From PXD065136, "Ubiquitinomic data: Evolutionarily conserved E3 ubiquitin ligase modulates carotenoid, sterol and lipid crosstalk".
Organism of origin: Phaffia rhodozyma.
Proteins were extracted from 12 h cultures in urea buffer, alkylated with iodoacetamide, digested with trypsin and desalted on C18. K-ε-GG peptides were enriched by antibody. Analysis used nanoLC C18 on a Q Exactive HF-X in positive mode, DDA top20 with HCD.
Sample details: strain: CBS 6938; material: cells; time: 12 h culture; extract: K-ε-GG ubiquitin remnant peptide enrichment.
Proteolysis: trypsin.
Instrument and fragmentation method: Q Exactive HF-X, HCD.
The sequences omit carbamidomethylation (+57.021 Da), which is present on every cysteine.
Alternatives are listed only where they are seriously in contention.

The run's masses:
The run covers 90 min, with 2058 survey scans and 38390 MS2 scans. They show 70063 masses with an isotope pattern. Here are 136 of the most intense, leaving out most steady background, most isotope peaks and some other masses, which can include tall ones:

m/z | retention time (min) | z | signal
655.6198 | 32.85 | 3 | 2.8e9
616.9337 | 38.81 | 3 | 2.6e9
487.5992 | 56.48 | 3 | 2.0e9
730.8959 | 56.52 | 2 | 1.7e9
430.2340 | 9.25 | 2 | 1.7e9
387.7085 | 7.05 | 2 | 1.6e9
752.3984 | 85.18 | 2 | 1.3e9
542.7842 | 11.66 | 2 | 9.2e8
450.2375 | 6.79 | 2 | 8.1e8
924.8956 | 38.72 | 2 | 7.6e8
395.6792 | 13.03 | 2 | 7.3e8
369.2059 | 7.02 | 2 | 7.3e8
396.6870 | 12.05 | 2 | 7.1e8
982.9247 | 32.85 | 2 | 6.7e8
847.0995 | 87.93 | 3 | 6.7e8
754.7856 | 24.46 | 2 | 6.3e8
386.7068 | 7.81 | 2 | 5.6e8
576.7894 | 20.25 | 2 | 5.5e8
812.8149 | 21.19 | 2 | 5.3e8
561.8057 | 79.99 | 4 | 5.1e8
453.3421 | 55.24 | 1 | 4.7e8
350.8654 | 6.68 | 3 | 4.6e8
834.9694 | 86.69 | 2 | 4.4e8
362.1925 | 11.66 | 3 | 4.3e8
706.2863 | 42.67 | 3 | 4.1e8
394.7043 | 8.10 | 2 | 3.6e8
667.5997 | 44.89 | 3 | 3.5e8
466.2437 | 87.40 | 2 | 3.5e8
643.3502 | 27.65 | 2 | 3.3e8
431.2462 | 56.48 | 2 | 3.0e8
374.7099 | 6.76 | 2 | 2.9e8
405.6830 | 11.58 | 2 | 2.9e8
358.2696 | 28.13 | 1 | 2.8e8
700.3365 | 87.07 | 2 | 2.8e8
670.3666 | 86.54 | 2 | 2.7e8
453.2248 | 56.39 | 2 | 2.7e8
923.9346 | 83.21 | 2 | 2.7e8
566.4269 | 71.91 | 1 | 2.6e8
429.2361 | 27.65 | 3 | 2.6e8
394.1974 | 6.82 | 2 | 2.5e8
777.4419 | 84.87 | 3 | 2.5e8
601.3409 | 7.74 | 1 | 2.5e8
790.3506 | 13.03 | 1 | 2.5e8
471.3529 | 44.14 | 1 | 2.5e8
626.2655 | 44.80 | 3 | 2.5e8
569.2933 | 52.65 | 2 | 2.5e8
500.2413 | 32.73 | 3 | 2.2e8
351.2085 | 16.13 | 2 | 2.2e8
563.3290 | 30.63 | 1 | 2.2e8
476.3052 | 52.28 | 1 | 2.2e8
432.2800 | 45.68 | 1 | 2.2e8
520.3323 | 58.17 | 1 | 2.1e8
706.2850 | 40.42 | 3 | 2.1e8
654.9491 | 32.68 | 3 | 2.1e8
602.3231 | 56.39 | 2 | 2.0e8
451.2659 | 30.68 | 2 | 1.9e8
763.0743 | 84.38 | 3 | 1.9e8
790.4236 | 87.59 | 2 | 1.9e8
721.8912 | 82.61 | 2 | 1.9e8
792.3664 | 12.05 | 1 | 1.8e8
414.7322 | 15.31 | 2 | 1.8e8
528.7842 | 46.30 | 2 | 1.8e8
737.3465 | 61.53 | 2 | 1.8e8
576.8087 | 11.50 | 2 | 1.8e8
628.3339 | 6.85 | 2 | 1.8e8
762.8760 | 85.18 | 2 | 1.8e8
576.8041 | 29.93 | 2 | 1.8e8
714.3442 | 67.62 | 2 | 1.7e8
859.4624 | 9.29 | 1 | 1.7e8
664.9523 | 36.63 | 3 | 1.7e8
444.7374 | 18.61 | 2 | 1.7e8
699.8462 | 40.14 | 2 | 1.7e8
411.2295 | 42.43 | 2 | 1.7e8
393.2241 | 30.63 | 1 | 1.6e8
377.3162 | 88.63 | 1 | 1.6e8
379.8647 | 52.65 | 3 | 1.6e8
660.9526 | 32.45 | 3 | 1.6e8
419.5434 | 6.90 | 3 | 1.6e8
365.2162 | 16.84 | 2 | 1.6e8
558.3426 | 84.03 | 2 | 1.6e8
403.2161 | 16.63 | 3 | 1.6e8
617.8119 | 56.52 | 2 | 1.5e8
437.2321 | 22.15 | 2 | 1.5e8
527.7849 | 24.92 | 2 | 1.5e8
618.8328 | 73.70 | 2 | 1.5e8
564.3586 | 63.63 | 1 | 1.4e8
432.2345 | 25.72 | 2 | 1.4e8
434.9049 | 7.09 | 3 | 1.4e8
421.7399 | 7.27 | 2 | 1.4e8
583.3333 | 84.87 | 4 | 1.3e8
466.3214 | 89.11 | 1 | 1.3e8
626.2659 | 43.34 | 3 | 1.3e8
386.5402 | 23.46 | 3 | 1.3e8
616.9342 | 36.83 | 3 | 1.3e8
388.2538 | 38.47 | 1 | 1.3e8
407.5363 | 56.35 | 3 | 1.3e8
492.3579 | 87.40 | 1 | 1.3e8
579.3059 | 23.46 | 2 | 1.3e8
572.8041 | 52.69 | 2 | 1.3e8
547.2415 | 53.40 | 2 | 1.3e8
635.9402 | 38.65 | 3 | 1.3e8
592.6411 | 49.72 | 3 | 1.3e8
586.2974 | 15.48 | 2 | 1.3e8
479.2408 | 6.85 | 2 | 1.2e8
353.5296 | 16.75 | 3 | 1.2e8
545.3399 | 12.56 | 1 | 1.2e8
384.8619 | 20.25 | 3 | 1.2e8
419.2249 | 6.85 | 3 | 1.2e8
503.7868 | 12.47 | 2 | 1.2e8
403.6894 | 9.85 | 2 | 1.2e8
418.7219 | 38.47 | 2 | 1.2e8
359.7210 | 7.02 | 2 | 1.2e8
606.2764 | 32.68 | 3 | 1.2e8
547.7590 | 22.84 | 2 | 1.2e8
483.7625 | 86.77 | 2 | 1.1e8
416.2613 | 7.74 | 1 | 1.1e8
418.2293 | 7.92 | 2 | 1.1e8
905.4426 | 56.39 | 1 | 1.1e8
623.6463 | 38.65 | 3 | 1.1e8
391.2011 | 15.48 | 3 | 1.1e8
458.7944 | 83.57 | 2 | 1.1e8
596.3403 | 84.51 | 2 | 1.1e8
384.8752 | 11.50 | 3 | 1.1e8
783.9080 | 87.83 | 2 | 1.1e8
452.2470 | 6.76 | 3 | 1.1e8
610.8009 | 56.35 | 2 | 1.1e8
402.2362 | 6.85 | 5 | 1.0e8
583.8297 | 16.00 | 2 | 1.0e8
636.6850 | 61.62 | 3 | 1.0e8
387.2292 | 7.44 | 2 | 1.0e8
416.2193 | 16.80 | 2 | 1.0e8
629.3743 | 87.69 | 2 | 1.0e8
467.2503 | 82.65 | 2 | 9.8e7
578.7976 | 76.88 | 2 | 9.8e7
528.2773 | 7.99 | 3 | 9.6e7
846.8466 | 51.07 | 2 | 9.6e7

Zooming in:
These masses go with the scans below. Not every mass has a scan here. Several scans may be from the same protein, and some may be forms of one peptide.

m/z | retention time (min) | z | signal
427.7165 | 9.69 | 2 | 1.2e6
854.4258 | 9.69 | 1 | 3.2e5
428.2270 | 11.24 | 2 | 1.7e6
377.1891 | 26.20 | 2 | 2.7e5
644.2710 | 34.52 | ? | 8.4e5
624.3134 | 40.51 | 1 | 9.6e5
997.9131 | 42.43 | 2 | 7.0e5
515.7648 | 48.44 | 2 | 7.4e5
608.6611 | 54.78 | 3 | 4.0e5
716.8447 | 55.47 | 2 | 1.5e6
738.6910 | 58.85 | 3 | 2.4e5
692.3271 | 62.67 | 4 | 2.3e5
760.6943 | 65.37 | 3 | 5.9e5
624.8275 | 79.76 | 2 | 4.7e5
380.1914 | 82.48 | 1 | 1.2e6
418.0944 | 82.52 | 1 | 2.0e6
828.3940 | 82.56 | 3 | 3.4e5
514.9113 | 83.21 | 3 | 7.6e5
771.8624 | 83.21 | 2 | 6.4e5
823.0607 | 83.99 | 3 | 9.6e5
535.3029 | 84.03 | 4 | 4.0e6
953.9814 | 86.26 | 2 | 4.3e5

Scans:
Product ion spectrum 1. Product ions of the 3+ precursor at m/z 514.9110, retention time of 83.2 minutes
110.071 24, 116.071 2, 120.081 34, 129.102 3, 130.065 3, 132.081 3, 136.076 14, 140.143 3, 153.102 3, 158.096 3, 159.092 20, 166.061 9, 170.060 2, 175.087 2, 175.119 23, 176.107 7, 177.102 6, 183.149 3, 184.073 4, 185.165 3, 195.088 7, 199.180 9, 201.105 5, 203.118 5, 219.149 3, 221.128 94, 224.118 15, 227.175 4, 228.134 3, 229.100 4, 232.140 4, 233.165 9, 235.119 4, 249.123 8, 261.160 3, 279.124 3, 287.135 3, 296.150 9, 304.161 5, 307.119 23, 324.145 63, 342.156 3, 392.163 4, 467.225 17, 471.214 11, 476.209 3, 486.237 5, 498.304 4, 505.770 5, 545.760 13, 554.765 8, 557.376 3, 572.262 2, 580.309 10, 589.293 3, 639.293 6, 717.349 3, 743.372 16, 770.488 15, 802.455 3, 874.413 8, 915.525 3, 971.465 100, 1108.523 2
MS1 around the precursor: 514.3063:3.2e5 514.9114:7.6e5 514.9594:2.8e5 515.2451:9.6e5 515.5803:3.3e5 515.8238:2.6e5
Peaks accounted for: y1 at 175.119, y2 at 304.161, y3 at 467.225, y4 at 580.309, y5 at 743.372, y6 at 874.413, y7 at 971.465, y7²⁺ at 486.237, y8 at 1108.523, y8²⁺ at 554.765, b2 at 249.123, b4 at 572.262, y2-NH3 at 287.135, y8-H2O²⁺ at 545.760, y9-NH3²⁺ at 639.293, a2 at 221.128, int PM-CO at 201.105, int PM at 229.100, int HP at 235.119, int WH-CO at 296.150, int WH at 324.145, int PMY at 392.163, int FWH at 471.214, immonium H at 110.071, immonium F at 120.081, immonium Y at 136.076, immonium W at 159.092
Best match: TFWHPMYLYER
Posterior probability: 0.99
Close rivals: none found
Protein: Transcriptional effector CCR4-related protein (A0A0F7SXL0, Phaffia rhodozyma)

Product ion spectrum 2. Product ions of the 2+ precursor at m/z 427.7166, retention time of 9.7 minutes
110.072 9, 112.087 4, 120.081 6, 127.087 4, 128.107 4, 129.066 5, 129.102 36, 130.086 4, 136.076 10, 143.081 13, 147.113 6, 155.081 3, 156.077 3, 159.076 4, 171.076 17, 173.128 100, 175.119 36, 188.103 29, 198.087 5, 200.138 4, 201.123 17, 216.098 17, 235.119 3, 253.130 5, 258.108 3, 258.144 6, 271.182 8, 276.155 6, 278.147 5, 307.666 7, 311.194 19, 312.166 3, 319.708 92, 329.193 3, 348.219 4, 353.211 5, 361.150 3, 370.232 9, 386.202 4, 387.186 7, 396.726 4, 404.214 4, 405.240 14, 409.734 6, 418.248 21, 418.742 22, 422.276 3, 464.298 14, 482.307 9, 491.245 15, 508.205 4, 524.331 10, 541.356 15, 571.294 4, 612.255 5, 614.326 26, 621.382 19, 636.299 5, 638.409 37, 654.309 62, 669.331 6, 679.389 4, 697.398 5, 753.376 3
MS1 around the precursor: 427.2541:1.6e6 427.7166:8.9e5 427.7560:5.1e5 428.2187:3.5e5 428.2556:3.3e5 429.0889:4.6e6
Peaks accounted for: y1 at 147.113, y2 at 276.155, y3 at 404.214, y4 at 491.245, y5 at 654.309, y6 at 753.376, b2 at 201.123, y1-H2O at 129.102, y1-NH3 at 130.086, y2-H2O at 258.144, y3-H2O at 386.202, y3-NH3 at 387.186, y5-H2O at 636.299, a2 at 173.128, int YSQE at 508.205, immonium Y at 136.076
Best match: TVYSQEK
Posterior probability: 0.99
Close rivals: none found
Protein: tRNA (adenine(58)-N(1))-methyltransferase non-catalytic subunit TRM6 (A0A0F7SH12, Phaffia rhodozyma)

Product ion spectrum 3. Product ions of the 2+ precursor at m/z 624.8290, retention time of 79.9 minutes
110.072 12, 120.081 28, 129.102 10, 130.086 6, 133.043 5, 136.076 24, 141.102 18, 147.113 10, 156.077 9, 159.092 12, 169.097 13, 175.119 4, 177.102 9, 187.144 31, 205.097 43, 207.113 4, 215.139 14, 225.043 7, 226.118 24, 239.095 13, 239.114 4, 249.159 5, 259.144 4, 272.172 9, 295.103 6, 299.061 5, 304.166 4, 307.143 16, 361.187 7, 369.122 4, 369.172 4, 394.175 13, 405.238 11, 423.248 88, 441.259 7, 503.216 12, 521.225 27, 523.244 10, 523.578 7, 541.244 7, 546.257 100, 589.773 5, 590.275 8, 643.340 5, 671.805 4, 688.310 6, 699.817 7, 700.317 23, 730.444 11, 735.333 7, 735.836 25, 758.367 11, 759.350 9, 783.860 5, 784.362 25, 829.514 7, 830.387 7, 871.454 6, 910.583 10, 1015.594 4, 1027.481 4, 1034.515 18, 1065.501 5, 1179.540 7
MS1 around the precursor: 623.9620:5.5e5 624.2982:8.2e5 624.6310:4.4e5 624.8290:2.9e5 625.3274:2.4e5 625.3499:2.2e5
Peaks accounted for: y1 at 175.119, y2 at 272.172, y5 at 643.340, y6 at 758.367, y7 at 871.454, y8 at 1034.515, b2 at 215.139, a2 at 187.144, immonium Y at 136.076
Best match: TIYLDELEPR
Posterior probability: 0.90
Close rivals: none found
Protein: Transcriptional effector CCR4-related protein (A0A0F7SXL0, Phaffia rhodozyma)
Further peaks fit a co-eluting peptide: FGVPAGYGGPHAAFFSCK, charge 3, m/z 623.96; its peaks: y1 at 147.113, b2 at 205.097, b3 at 304.166, y2 at 307.143, y3 at 394.175, y4 at 541.244, y5 at 688.310, y6 at 759.350, y7 at 830.387

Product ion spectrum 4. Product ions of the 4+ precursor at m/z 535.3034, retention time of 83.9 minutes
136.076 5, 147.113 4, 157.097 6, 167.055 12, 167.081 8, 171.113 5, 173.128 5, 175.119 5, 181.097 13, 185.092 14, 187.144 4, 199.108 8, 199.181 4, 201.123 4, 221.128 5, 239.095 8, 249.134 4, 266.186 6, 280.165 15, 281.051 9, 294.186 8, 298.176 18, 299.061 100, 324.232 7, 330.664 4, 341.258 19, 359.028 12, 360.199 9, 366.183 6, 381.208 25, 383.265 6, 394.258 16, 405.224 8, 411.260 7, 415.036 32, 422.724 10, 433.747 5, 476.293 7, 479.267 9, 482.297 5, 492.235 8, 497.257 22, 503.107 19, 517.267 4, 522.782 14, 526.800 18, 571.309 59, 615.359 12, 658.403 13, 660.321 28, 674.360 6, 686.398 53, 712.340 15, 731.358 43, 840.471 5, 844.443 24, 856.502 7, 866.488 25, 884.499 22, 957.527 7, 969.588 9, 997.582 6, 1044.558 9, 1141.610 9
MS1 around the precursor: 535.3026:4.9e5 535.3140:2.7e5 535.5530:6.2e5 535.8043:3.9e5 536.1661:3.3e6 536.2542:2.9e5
Peaks accounted for: y1 at 175.119, y3 at 360.199, y4 at 497.257, y4²⁺ at 249.134, y5 at 660.321, y5²⁺ at 330.664, y6 at 731.358, y6²⁺ at 366.183, y7 at 844.443, y7²⁺ at 422.724, y8 at 957.527, y8²⁺ at 479.267, y9 at 1044.558, y9²⁺ at 522.782, y10 at 1141.610, y10²⁺ at 571.309, y10³⁺ at 381.208, b3 at 405.224, b5 at 615.359, b6 at 686.398, b8 at 884.499, b9 at 997.582, b8-H2O at 866.488, b8-H2O²⁺ at 433.747, a2 at 221.128, a6 at 658.403, a8 at 856.502, a9 at 969.588, int PS-CO at 157.097, int PS-H2O at 167.081, int PT-CO at 171.113, int SL-CO at 173.128, int PT-H2O at 181.097, int PS at 185.092, int PT at 199.108, int SL at 201.123, int IPS-H2O at 280.165, int IPS at 298.176, int IPSL at 411.260, int PSLLA at 482.297, immonium Y at 136.076
Best match: TFRPLAPTIPSLLAYHNAR
Posterior probability: 0.99
Close rivals: none found
Protein: tRNA (adenine(58)-N(1))-methyltransferase non-catalytic subunit TRM6 (A0A0F7SH12, Phaffia rhodozyma)

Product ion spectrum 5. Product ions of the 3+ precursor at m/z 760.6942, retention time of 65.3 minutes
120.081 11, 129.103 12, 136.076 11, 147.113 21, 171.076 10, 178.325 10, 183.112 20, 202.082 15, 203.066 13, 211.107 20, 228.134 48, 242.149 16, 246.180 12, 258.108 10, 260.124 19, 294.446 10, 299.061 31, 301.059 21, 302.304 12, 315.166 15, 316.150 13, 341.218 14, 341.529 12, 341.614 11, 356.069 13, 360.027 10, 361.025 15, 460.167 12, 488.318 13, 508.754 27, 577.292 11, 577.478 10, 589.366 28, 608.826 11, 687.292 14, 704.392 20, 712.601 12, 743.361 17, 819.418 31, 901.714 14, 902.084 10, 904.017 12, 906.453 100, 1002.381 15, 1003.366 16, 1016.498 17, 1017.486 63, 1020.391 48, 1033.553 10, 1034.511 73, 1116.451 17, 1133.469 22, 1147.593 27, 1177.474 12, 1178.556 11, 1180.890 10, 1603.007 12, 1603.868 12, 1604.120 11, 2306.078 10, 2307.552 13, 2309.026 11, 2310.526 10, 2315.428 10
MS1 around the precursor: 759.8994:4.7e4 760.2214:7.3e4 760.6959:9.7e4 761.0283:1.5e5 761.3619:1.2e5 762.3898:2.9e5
Peaks accounted for: y1 at 147.113, y2 at 246.180, y3 at 488.318, y4 at 589.366, y5 at 704.392, y6 at 819.418, y7 at 906.453, y8 at 1034.511, y9 at 1147.593, b2 at 228.134, b3 at 315.166, b6 at 687.292, b9 at 1020.391, b10 at 1133.469, y1-H2O at 129.103, y8-H2O at 1016.498, y8-NH3 at 1017.486, y8-H2O²⁺ at 508.754, b2-NH3 at 211.107, b9-H2O at 1002.381, b9-NH3 at 1003.366, b10-NH3 at 1116.451, int NS at 202.082, int SD at 203.066, int IQ at 242.149, int EQ at 258.108, int SDL at 316.150, int SDEQ at 460.167
Best match: LNSDEQMSDLIQSDDTK[+114.0429]VK
Posterior probability: 0.99
Close rivals: none found
Protein: Uncharacterized protein (A0A0F7SKL4, Phaffia rhodozyma)

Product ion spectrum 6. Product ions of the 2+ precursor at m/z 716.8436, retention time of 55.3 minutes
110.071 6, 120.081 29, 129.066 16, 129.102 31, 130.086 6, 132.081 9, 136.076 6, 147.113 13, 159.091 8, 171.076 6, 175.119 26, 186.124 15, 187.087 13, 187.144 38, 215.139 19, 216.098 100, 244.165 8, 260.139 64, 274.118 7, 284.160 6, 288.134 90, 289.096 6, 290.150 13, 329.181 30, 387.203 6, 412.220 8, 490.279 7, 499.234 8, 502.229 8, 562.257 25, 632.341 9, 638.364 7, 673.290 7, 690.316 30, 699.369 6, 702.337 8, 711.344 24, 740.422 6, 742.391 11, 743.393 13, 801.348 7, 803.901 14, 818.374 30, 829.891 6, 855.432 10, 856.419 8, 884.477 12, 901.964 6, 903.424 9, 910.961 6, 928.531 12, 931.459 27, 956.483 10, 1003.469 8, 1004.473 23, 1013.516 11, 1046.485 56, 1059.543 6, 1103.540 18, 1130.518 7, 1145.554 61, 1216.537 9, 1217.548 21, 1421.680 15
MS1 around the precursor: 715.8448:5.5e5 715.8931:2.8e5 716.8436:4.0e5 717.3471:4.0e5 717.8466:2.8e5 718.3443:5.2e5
Peaks accounted for: y1 at 175.119, y5 at 562.257, y6 at 690.316, y7 at 818.374, y8 at 931.459, y9 at 1046.485, y10 at 1145.554, b2 at 288.134, b3 at 387.203, b4 at 502.229, y6-NH3 at 673.290, y7-NH3 at 801.348, a2 at 260.139, immonium W at 159.091
Best match: TWVDLQQGSQDR
Posterior probability: 0.99
Close rivals: none found
Protein: Transcriptional effector CCR4-related protein (A0A0F7SXL0, Phaffia rhodozyma)
Further peaks fit a co-eluting peptide: SQLTIGKPSSGHTSGYYLPR, charge 3, m/z 717.04; its peaks: b2 at 216.098, b3 at 329.181, y7 at 855.432, y8 at 956.483, y13 at 1421.680

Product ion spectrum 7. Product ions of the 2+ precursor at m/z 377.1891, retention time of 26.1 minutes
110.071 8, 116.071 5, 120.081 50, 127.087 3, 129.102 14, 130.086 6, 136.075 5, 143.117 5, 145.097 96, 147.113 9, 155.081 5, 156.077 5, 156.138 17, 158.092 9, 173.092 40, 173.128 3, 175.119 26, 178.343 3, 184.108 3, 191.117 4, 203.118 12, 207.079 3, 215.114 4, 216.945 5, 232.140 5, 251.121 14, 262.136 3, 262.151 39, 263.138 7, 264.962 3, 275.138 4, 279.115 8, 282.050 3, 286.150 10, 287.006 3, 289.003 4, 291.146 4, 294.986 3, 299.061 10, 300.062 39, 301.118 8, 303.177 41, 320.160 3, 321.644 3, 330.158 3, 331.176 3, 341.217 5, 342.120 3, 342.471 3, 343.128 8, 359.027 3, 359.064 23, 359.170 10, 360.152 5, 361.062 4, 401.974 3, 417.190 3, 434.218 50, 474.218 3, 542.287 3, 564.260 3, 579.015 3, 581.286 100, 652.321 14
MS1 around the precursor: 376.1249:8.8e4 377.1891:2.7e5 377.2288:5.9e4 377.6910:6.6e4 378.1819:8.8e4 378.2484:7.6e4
Peaks accounted for: y1 at 175.119, y2 at 232.140, y3 at 303.177, y4 at 434.218, y5 at 581.286, y5²⁺ at 291.146, y6 at 652.321, b2 at 173.092, b3 at 320.160, y1-NH3 at 158.092, y2-NH3 at 215.114, y3-NH3 at 286.150, y4-NH3 at 417.190, y5-NH3 at 564.260, b2-H2O at 155.081, a2 at 145.097, int FM-CO at 251.121, int FM at 279.115, immonium F at 120.081
Best match: TAFMAGR
Posterior probability: 0.99
Close rivals: none found
Protein: Mitochondrial GTPase (A0A0F7SJ46, Phaffia rhodozyma)

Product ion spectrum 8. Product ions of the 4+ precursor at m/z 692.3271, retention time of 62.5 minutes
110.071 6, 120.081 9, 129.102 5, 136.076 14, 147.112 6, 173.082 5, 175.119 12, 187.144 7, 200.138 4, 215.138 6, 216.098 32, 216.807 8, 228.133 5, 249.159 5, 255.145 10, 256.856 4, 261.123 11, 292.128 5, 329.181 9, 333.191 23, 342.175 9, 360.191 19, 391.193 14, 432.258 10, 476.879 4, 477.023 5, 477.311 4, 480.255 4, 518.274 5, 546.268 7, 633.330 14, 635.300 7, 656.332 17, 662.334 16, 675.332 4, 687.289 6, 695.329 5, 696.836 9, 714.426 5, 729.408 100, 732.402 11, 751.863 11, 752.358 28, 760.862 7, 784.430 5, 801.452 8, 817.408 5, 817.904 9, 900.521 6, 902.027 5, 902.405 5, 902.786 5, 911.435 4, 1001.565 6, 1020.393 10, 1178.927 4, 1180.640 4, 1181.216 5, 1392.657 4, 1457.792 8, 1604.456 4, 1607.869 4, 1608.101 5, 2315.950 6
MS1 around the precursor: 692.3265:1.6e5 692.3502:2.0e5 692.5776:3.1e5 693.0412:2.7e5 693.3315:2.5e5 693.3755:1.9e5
Peaks accounted for: y1 at 175.119, y3 at 391.193, y4 at 633.330, y5 at 732.402, y10 at 1392.657, y10²⁺ at 696.836, y11²⁺ at 760.862, y12²⁺ at 817.408, b2 at 228.133, b6 at 687.289, b9 at 1020.393, y11-H2O²⁺ at 751.863, y11-NH3²⁺ at 752.358, a2 at 200.138, int IQS at 329.181, y12²⁺ 13C at 817.904
Best match: LNSDEQMSDLIQSDDTK[+114.0429]VK[+114.0429]SER
Posterior probability: 0.40
Close rivals: none found
Protein: Uncharacterized protein (A0A0F7SKL4, Phaffia rhodozyma), if the peptide is right

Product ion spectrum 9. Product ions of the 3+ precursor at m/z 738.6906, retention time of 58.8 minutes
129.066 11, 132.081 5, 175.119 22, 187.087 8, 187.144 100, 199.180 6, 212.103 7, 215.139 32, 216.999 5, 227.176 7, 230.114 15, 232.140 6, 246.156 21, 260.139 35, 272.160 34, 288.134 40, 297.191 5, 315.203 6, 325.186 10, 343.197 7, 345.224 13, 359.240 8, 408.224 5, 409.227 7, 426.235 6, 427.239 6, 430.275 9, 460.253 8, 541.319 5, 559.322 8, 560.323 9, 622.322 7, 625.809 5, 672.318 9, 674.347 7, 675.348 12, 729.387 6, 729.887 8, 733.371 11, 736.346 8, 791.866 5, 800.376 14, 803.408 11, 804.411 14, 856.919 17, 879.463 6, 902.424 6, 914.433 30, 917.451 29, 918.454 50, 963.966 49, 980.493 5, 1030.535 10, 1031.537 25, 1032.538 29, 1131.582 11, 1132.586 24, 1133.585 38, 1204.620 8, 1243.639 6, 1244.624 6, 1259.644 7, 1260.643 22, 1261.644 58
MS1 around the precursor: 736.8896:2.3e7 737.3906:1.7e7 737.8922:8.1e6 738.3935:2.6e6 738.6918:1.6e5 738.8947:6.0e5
Peaks accounted for: y1 at 175.119, y3 at 345.224, y4 at 460.253, y13²⁺ at 736.346, y15²⁺ at 856.919, y16²⁺ at 914.433, y17²⁺ at 963.966, b2 at 288.134, y14-NH3²⁺ at 791.866, a2 at 260.139
Best match: TWVDLQQGSQDRQPDDAVR
Posterior probability: 0.98
Close rivals: none found
Protein: Transcriptional effector CCR4-related protein (A0A0F7SXL0, Phaffia rhodozyma)

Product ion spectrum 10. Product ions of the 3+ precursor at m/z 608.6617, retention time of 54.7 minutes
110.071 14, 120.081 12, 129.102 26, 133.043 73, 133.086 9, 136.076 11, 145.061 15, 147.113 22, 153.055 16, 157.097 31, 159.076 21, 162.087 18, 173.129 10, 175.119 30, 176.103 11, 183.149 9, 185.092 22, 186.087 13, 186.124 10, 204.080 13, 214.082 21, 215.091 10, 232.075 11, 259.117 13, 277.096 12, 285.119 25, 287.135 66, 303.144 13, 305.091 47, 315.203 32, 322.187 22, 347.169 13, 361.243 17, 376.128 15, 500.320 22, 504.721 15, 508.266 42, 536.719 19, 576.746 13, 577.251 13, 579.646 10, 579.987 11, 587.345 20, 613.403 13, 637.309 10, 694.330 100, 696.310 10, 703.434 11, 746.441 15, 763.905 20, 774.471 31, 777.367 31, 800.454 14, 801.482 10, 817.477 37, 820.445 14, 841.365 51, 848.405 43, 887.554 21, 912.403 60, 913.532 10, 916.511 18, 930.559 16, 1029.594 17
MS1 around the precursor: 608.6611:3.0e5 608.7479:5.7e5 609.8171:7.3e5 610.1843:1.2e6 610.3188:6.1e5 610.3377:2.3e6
Peaks accounted for: y1 at 147.113, y3 at 315.203, y5 at 500.320, y6 at 613.403, y8 at 801.482, y9 at 916.511, y10 at 1029.594, y14²⁺ at 763.905, y15²⁺ at 820.445, y16³⁺ at 579.646, b2 at 185.092, b6 at 696.310, y1-H2O at 129.102, b7-H2O at 777.367, a2 at 157.097, immonium H at 110.071, immonium C(cam) at 133.043
Best match: SPITCHVLDSTLGKPAK
Posterior probability: 0.99
Close rivals: none found
Protein: Transthyretin and related proteins (A0A0F7SLM2, Phaffia rhodozyma)

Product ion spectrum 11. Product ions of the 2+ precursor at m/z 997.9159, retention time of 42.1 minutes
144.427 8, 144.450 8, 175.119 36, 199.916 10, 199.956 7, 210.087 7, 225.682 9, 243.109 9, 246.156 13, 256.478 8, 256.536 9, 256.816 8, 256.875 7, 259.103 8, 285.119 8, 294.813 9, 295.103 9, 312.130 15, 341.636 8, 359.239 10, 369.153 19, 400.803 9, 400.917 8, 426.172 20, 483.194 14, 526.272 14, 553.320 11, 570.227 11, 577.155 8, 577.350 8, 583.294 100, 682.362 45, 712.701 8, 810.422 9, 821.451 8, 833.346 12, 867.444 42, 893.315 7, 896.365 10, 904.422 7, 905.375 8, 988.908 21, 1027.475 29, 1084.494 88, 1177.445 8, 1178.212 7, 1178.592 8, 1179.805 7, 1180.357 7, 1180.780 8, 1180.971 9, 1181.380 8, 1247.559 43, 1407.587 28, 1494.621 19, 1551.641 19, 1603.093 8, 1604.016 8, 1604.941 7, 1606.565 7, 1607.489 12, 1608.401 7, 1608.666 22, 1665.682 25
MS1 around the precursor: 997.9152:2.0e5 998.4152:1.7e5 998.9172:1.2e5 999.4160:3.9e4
Peaks accounted for: y1 at 175.119, y2 at 246.156, y3 at 359.239, y5 at 553.320, y6 at 682.362, y7 at 810.422, y8 at 867.444, y9 at 1027.475, y10 at 1084.494, y11 at 1247.559, y12 at 1407.587, y13 at 1494.621, y14 at 1551.641, y15 at 1608.666, y16 at 1665.682, y16²⁺ at 833.346, y18²⁺ at 905.375, b4 at 243.109, y18-H2O²⁺ at 896.365, b5-H2O at 312.130, b6-H2O at 369.153, b7-H2O at 426.172, b8-H2O at 483.194, b9-H2O at 570.227, b11-H2O at 893.315, p-H2O²⁺ at 988.908, int GSGG at 259.103
Best match: GGAGSGGGSCYGCGQEGHLAR
Posterior probability: 0.75
Close rivals: none found

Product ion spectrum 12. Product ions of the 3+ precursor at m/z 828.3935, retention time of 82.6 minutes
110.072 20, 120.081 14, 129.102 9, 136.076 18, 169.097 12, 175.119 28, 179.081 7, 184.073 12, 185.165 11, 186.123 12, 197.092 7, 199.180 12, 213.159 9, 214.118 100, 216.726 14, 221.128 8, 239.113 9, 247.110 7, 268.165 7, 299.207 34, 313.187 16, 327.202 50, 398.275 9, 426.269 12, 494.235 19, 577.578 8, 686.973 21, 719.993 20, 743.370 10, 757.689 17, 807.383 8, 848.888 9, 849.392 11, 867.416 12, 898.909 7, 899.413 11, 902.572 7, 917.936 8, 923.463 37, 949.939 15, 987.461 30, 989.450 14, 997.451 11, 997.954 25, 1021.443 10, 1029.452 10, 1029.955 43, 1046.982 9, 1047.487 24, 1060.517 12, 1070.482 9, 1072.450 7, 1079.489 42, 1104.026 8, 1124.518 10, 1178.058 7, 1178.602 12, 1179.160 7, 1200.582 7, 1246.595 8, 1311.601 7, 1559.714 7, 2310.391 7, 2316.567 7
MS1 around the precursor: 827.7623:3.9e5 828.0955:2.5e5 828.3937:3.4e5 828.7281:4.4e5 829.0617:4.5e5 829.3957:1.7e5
Peaks accounted for: y1 at 175.119, y5 at 743.370, y7 at 987.461, y7²⁺ at 494.235, y8 at 1124.518, y13²⁺ at 898.909, y15²⁺ at 1029.452, b3 at 214.118, b4 at 327.202, b5 at 426.269, y7-CH4SO at 923.463, y8-CH4SO at 1060.517, y9-CH4SO at 1246.595, y15-CH4SO²⁺ at 997.451, y16-NH3²⁺ at 1070.482, a3 at 186.123, a4 at 299.207, a5 at 398.275, immonium H at 110.072, immonium F at 120.081, immonium Y at 136.076, y13²⁺ 13C at 899.413, y15-CH4SO²⁺ 13C at 997.954
Best match: GGVIVCTTHTFWHPM[+15.9949]YLYER
Posterior probability: 0.90
Close rivals: none found
Protein: Transcriptional effector CCR4-related protein (A0A0F7SXL0, Phaffia rhodozyma)

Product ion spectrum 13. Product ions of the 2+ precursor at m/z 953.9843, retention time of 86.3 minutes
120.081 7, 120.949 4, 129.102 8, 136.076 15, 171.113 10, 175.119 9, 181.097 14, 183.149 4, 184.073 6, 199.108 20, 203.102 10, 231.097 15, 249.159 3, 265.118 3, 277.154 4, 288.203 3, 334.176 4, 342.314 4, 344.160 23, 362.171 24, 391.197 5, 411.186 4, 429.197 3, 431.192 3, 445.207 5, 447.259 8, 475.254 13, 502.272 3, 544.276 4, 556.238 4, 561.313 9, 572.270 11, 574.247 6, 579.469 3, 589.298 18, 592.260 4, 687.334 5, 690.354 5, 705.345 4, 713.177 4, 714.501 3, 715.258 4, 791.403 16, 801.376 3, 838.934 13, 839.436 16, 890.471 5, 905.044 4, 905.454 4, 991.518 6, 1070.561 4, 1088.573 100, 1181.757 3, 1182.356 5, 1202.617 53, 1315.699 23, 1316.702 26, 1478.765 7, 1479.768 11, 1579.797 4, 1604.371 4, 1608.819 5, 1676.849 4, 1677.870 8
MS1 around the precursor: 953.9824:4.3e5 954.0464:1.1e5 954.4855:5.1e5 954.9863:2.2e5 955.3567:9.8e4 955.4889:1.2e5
Peaks accounted for: y1 at 175.119, y2 at 288.203, y4 at 561.313, y5 at 690.354, y6 at 791.403, y7 at 890.471, y8 at 991.518, y9 at 1088.573, y10 at 1202.617, y11 at 1315.699, y12 at 1478.765, y13 at 1579.797, y14 at 1676.849, y14²⁺ at 838.934, b2 at 231.097, b4 at 429.197, b5 at 592.260, b6 at 705.345, y9-H2O at 1070.561, b4-H2O at 411.186, b5-H2O at 574.247, b6-H2O at 687.334, b7-H2O at 801.376, a2 at 203.102, int PT-CO at 171.113, int PT-H2O at 181.097, int PT at 199.108, int YL-CO at 249.159, int TY at 265.118, int YL at 277.154, int PTY-H2O at 344.160, int PTY at 362.171, int YLN at 391.197, int PTYL at 475.254, int PTYLN at 589.298, immonium Y at 136.076, y14²⁺ 13C at 839.436, y11 13C at 1316.702, y12 13C at 1479.768
Best match: TEPTYLNPTVTESWLR
Posterior probability: 0.99
Close rivals: none found
Protein: tRNA (adenine(58)-N(1))-methyltransferase non-catalytic subunit TRM6 (A0A0F7SH12, Phaffia rhodozyma)

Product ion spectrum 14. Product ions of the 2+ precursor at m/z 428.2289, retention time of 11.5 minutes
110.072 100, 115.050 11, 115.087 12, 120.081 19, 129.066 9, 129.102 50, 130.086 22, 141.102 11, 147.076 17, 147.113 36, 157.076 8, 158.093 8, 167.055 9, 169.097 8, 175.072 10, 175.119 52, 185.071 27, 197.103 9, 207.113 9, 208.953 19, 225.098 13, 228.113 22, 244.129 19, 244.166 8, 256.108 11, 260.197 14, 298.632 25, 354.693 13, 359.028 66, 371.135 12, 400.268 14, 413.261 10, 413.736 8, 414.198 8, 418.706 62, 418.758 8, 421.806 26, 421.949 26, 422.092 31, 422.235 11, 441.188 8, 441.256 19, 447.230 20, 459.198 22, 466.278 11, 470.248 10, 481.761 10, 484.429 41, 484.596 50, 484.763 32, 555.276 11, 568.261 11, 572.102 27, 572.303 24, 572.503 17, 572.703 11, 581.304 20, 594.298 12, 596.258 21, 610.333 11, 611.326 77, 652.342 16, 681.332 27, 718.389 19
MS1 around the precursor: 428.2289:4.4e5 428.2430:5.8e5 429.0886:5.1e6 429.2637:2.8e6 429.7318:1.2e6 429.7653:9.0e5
Peaks accounted for: y1 at 147.113, y2 at 260.197, y6 at 718.389, b2 at 225.098, b4 at 459.198, b5 at 596.258, b5²⁺ at 298.632, y1-H2O at 129.102, y1-NH3 at 130.086, b4-H2O at 441.188, a2 at 197.103, a5 at 568.261, immonium H at 110.072, immonium F at 120.081
Best match: HSSFHLK
Posterior probability: 0.98
Close rivals: none found
Protein: tRNA (adenine(58)-N(1))-methyltransferase non-catalytic subunit TRM6 (A0A0F7SH12, Phaffia rhodozyma)

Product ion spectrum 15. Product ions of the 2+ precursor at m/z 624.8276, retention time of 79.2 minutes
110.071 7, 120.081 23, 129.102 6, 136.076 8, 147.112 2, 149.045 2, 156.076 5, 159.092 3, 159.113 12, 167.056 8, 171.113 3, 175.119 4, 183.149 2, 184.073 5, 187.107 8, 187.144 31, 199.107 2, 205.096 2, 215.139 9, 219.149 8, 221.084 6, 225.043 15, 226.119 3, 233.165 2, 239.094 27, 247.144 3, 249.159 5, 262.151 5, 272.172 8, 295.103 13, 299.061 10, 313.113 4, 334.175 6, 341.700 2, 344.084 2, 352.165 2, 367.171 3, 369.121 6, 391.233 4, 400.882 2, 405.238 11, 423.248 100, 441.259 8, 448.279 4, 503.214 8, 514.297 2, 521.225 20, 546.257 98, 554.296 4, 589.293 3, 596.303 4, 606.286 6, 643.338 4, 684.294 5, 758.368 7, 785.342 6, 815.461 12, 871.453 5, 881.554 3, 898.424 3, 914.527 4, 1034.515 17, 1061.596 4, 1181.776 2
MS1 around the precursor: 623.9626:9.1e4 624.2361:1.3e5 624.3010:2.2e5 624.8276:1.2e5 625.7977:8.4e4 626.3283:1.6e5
The same precursor as scan 3. The peaks in common include scan 3's b2, y1, y2, y5, y6, y7 and y8.
Peaks accounted for: y1 at 175.119, y2 at 272.172, y4 at 514.297, y5 at 643.338, y6 at 758.368, y7 at 871.453, y8 at 1034.515, b2 at 215.139, a2 at 187.144, immonium Y at 136.076
Best match: TIYLDELEPR
Posterior probability: 0.99
Close rivals: none found
Protein: Transcriptional effector CCR4-related protein (A0A0F7SXL0, Phaffia rhodozyma)
Further peaks fit a co-eluting peptide: GFFLTGSYDSR, charge 2, m/z 625.30; its peaks: b2 at 205.096, y2 at 262.151, b3 at 352.165, y6 at 684.294, y7 at 785.342, y8 at 898.424

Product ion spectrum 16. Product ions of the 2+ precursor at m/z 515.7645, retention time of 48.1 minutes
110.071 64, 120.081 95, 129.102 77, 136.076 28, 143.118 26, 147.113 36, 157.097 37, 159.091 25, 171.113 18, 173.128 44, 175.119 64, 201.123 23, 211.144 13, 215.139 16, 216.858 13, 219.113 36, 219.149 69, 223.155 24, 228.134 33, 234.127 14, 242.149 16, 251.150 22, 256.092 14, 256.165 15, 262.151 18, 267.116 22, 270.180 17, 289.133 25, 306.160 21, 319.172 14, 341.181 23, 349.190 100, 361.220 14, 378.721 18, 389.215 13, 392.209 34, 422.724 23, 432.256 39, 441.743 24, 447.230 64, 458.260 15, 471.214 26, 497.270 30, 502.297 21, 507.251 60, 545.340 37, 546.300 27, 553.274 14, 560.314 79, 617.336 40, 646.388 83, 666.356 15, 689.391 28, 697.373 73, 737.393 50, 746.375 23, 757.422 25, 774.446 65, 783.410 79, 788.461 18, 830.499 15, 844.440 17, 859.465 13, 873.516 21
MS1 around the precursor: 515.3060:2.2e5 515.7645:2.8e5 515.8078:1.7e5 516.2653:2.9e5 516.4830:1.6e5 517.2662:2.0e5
Peaks accounted for: y1 at 175.119, y2 at 262.151, y3 at 319.172, y4 at 447.230, y5 at 560.314, y6 at 697.373, y6²⁺ at 349.190, y7 at 844.440, y7²⁺ at 422.724, b3 at 471.214, a2 at 306.160, p-NH3²⁺ at 507.251, immonium H at 110.071, immonium F at 120.081, immonium W at 159.091
Best match: WFHIQGSR
Posterior probability: 0.99
Close rivals: none found
Protein: Uncharacterized conserved protein (A0A0F7SLR3, Phaffia rhodozyma)
Further peaks fit a co-eluting peptide: GVVQTLAVSR, charge 2, m/z 515.31; its peaks: b2 at 157.097, b3 at 256.165, y3 at 361.220, y4 at 432.256, y5 at 545.340, y6 at 646.388, y7 at 774.446, y8 at 873.516

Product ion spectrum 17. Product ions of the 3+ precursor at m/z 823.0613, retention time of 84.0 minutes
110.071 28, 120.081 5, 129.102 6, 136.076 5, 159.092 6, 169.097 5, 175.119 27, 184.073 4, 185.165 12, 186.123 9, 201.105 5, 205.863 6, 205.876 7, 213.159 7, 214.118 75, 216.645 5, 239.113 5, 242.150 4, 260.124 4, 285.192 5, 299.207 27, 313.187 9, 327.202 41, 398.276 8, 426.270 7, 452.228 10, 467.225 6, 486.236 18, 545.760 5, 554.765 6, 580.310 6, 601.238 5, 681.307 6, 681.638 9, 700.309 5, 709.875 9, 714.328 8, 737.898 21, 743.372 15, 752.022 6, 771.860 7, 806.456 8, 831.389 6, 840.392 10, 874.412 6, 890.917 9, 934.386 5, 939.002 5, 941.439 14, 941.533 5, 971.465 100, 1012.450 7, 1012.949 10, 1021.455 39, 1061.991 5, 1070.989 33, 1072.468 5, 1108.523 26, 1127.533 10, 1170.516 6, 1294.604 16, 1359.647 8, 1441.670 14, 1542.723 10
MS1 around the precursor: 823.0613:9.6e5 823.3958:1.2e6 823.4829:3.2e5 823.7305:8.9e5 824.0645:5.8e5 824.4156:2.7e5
Compared with scan 12, the neutral mass is about 16.00 Da lighter. Shared peaks include that scan's b3, b4, b5, y1 and y5. Moved by the same mass, divided by the ion's charge: that scan's y7 to 971.465, y7²⁺ to 486.236, y8 to 1108.523, y13²⁺ to 890.917, y15²⁺ to 1021.455.
Peaks accounted for: y1 at 175.119, y3 at 467.225, y4 at 580.310, y5 at 743.372, y6 at 874.412, y7 at 971.465, y7²⁺ at 486.236, y8 at 1108.523, y8²⁺ at 554.765, y9 at 1294.604, y10 at 1441.670, y11 at 1542.723, y11²⁺ at 771.860, y12²⁺ at 840.392, y13²⁺ at 890.917, y14²⁺ at 941.439, y15²⁺ at 1021.455, y16²⁺ at 1070.989, y17²⁺ at 1127.533, y17³⁺ at 752.022, b3 at 214.118, b4 at 327.202, b5 at 426.270, b12 at 1359.647, y8-H2O²⁺ at 545.760, y12-H2O²⁺ at 831.389, y15-H2O²⁺ at 1012.450, y15-NH3²⁺ at 1012.949, y16-H2O²⁺ at 1061.991, a3 at 186.123, a4 at 299.207, a5 at 398.276, int VI-CO at 185.165, int VI at 213.159, int TH at 239.113, immonium H at 110.071, immonium F at 120.081, immonium Y at 136.076, immonium W at 159.092
Best match: GGVIVCTTHTFWHPMYLYER
Posterior probability: 0.99
Close rivals: none found
Protein: Transcriptional effector CCR4-related protein (A0A0F7SXL0, Phaffia rhodozyma)

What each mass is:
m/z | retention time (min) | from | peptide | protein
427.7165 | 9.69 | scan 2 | TVYSQEK | tRNA (adenine(58)-N(1))-methyltransferase non-catalytic subunit TRM6 (A0A0F7SH12)
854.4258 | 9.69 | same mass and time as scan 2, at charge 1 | TVYSQEK | tRNA (adenine(58)-N(1))-methyltransferase non-catalytic subunit TRM6 (A0A0F7SH12)
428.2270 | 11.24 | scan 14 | HSSFHLK | tRNA (adenine(58)-N(1))-methyltransferase non-catalytic subunit TRM6 (A0A0F7SH12)
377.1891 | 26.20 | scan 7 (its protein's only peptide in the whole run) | TAFMAGR | Mitochondrial GTPase (A0A0F7SJ46) (rests on one peptide)
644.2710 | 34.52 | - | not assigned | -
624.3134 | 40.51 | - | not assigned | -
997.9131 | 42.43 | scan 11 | GGAGSGGGSCYGCGQEGHLAR (uncertain) | -
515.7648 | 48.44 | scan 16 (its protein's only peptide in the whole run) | WFHIQGSR | Uncharacterized conserved protein (A0A0F7SLR3) (rests on one peptide)
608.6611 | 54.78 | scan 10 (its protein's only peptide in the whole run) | SPITCHVLDSTLGKPAK | Transthyretin and related proteins (A0A0F7SLM2) (rests on one peptide)
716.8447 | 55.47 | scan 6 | TWVDLQQGSQDR | Transcriptional effector CCR4-related protein (A0A0F7SXL0)
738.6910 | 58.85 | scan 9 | TWVDLQQGSQDRQPDDAVR | Transcriptional effector CCR4-related protein (A0A0F7SXL0)
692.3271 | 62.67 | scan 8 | LNSDEQMSDLIQSDDTK[+114.0429]VK[+114.0429]SER (only a guess) | Uncharacterized protein (A0A0F7SKL4), if the peptide is right
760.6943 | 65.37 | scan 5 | LNSDEQMSDLIQSDDTK[+114.0429]VK | Uncharacterized protein (A0A0F7SKL4)
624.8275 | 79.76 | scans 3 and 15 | TIYLDELEPR | Transcriptional effector CCR4-related protein (A0A0F7SXL0)
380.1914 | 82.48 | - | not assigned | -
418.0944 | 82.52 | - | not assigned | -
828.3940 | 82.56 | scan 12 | GGVIVCTTHTFWHPM[+15.9949]YLYER | Transcriptional effector CCR4-related protein (A0A0F7SXL0)
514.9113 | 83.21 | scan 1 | TFWHPMYLYER | Transcriptional effector CCR4-related protein (A0A0F7SXL0)
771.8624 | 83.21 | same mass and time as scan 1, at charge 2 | TFWHPMYLYER | Transcriptional effector CCR4-related protein (A0A0F7SXL0)
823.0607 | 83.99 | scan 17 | GGVIVCTTHTFWHPMYLYER | Transcriptional effector CCR4-related protein (A0A0F7SXL0)
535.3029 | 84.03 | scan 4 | TFRPLAPTIPSLLAYHNAR | tRNA (adenine(58)-N(1))-methyltransferase non-catalytic subunit TRM6 (A0A0F7SH12)
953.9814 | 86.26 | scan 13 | TEPTYLNPTVTESWLR | tRNA (adenine(58)-N(1))-methyltransferase non-catalytic subunit TRM6 (A0A0F7SH12)

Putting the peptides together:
- Scans 1, 3, 6, 9, 12, 15 and 17: 5 peptides of Transcriptional effector CCR4-related protein (A0A0F7SXL0, Phaffia rhodozyma). These scans cover residues 70-88, 180-189 and 228-247 of its 514 residues.
- Scans 2, 4, 13 and 14: 4 peptides of tRNA (adenine(58)-N(1))-methyltransferase non-catalytic subunit TRM6 (A0A0F7SH12, Phaffia rhodozyma). These scans cover residues 149-162, 174-192 and 382-397 of its 528 residues.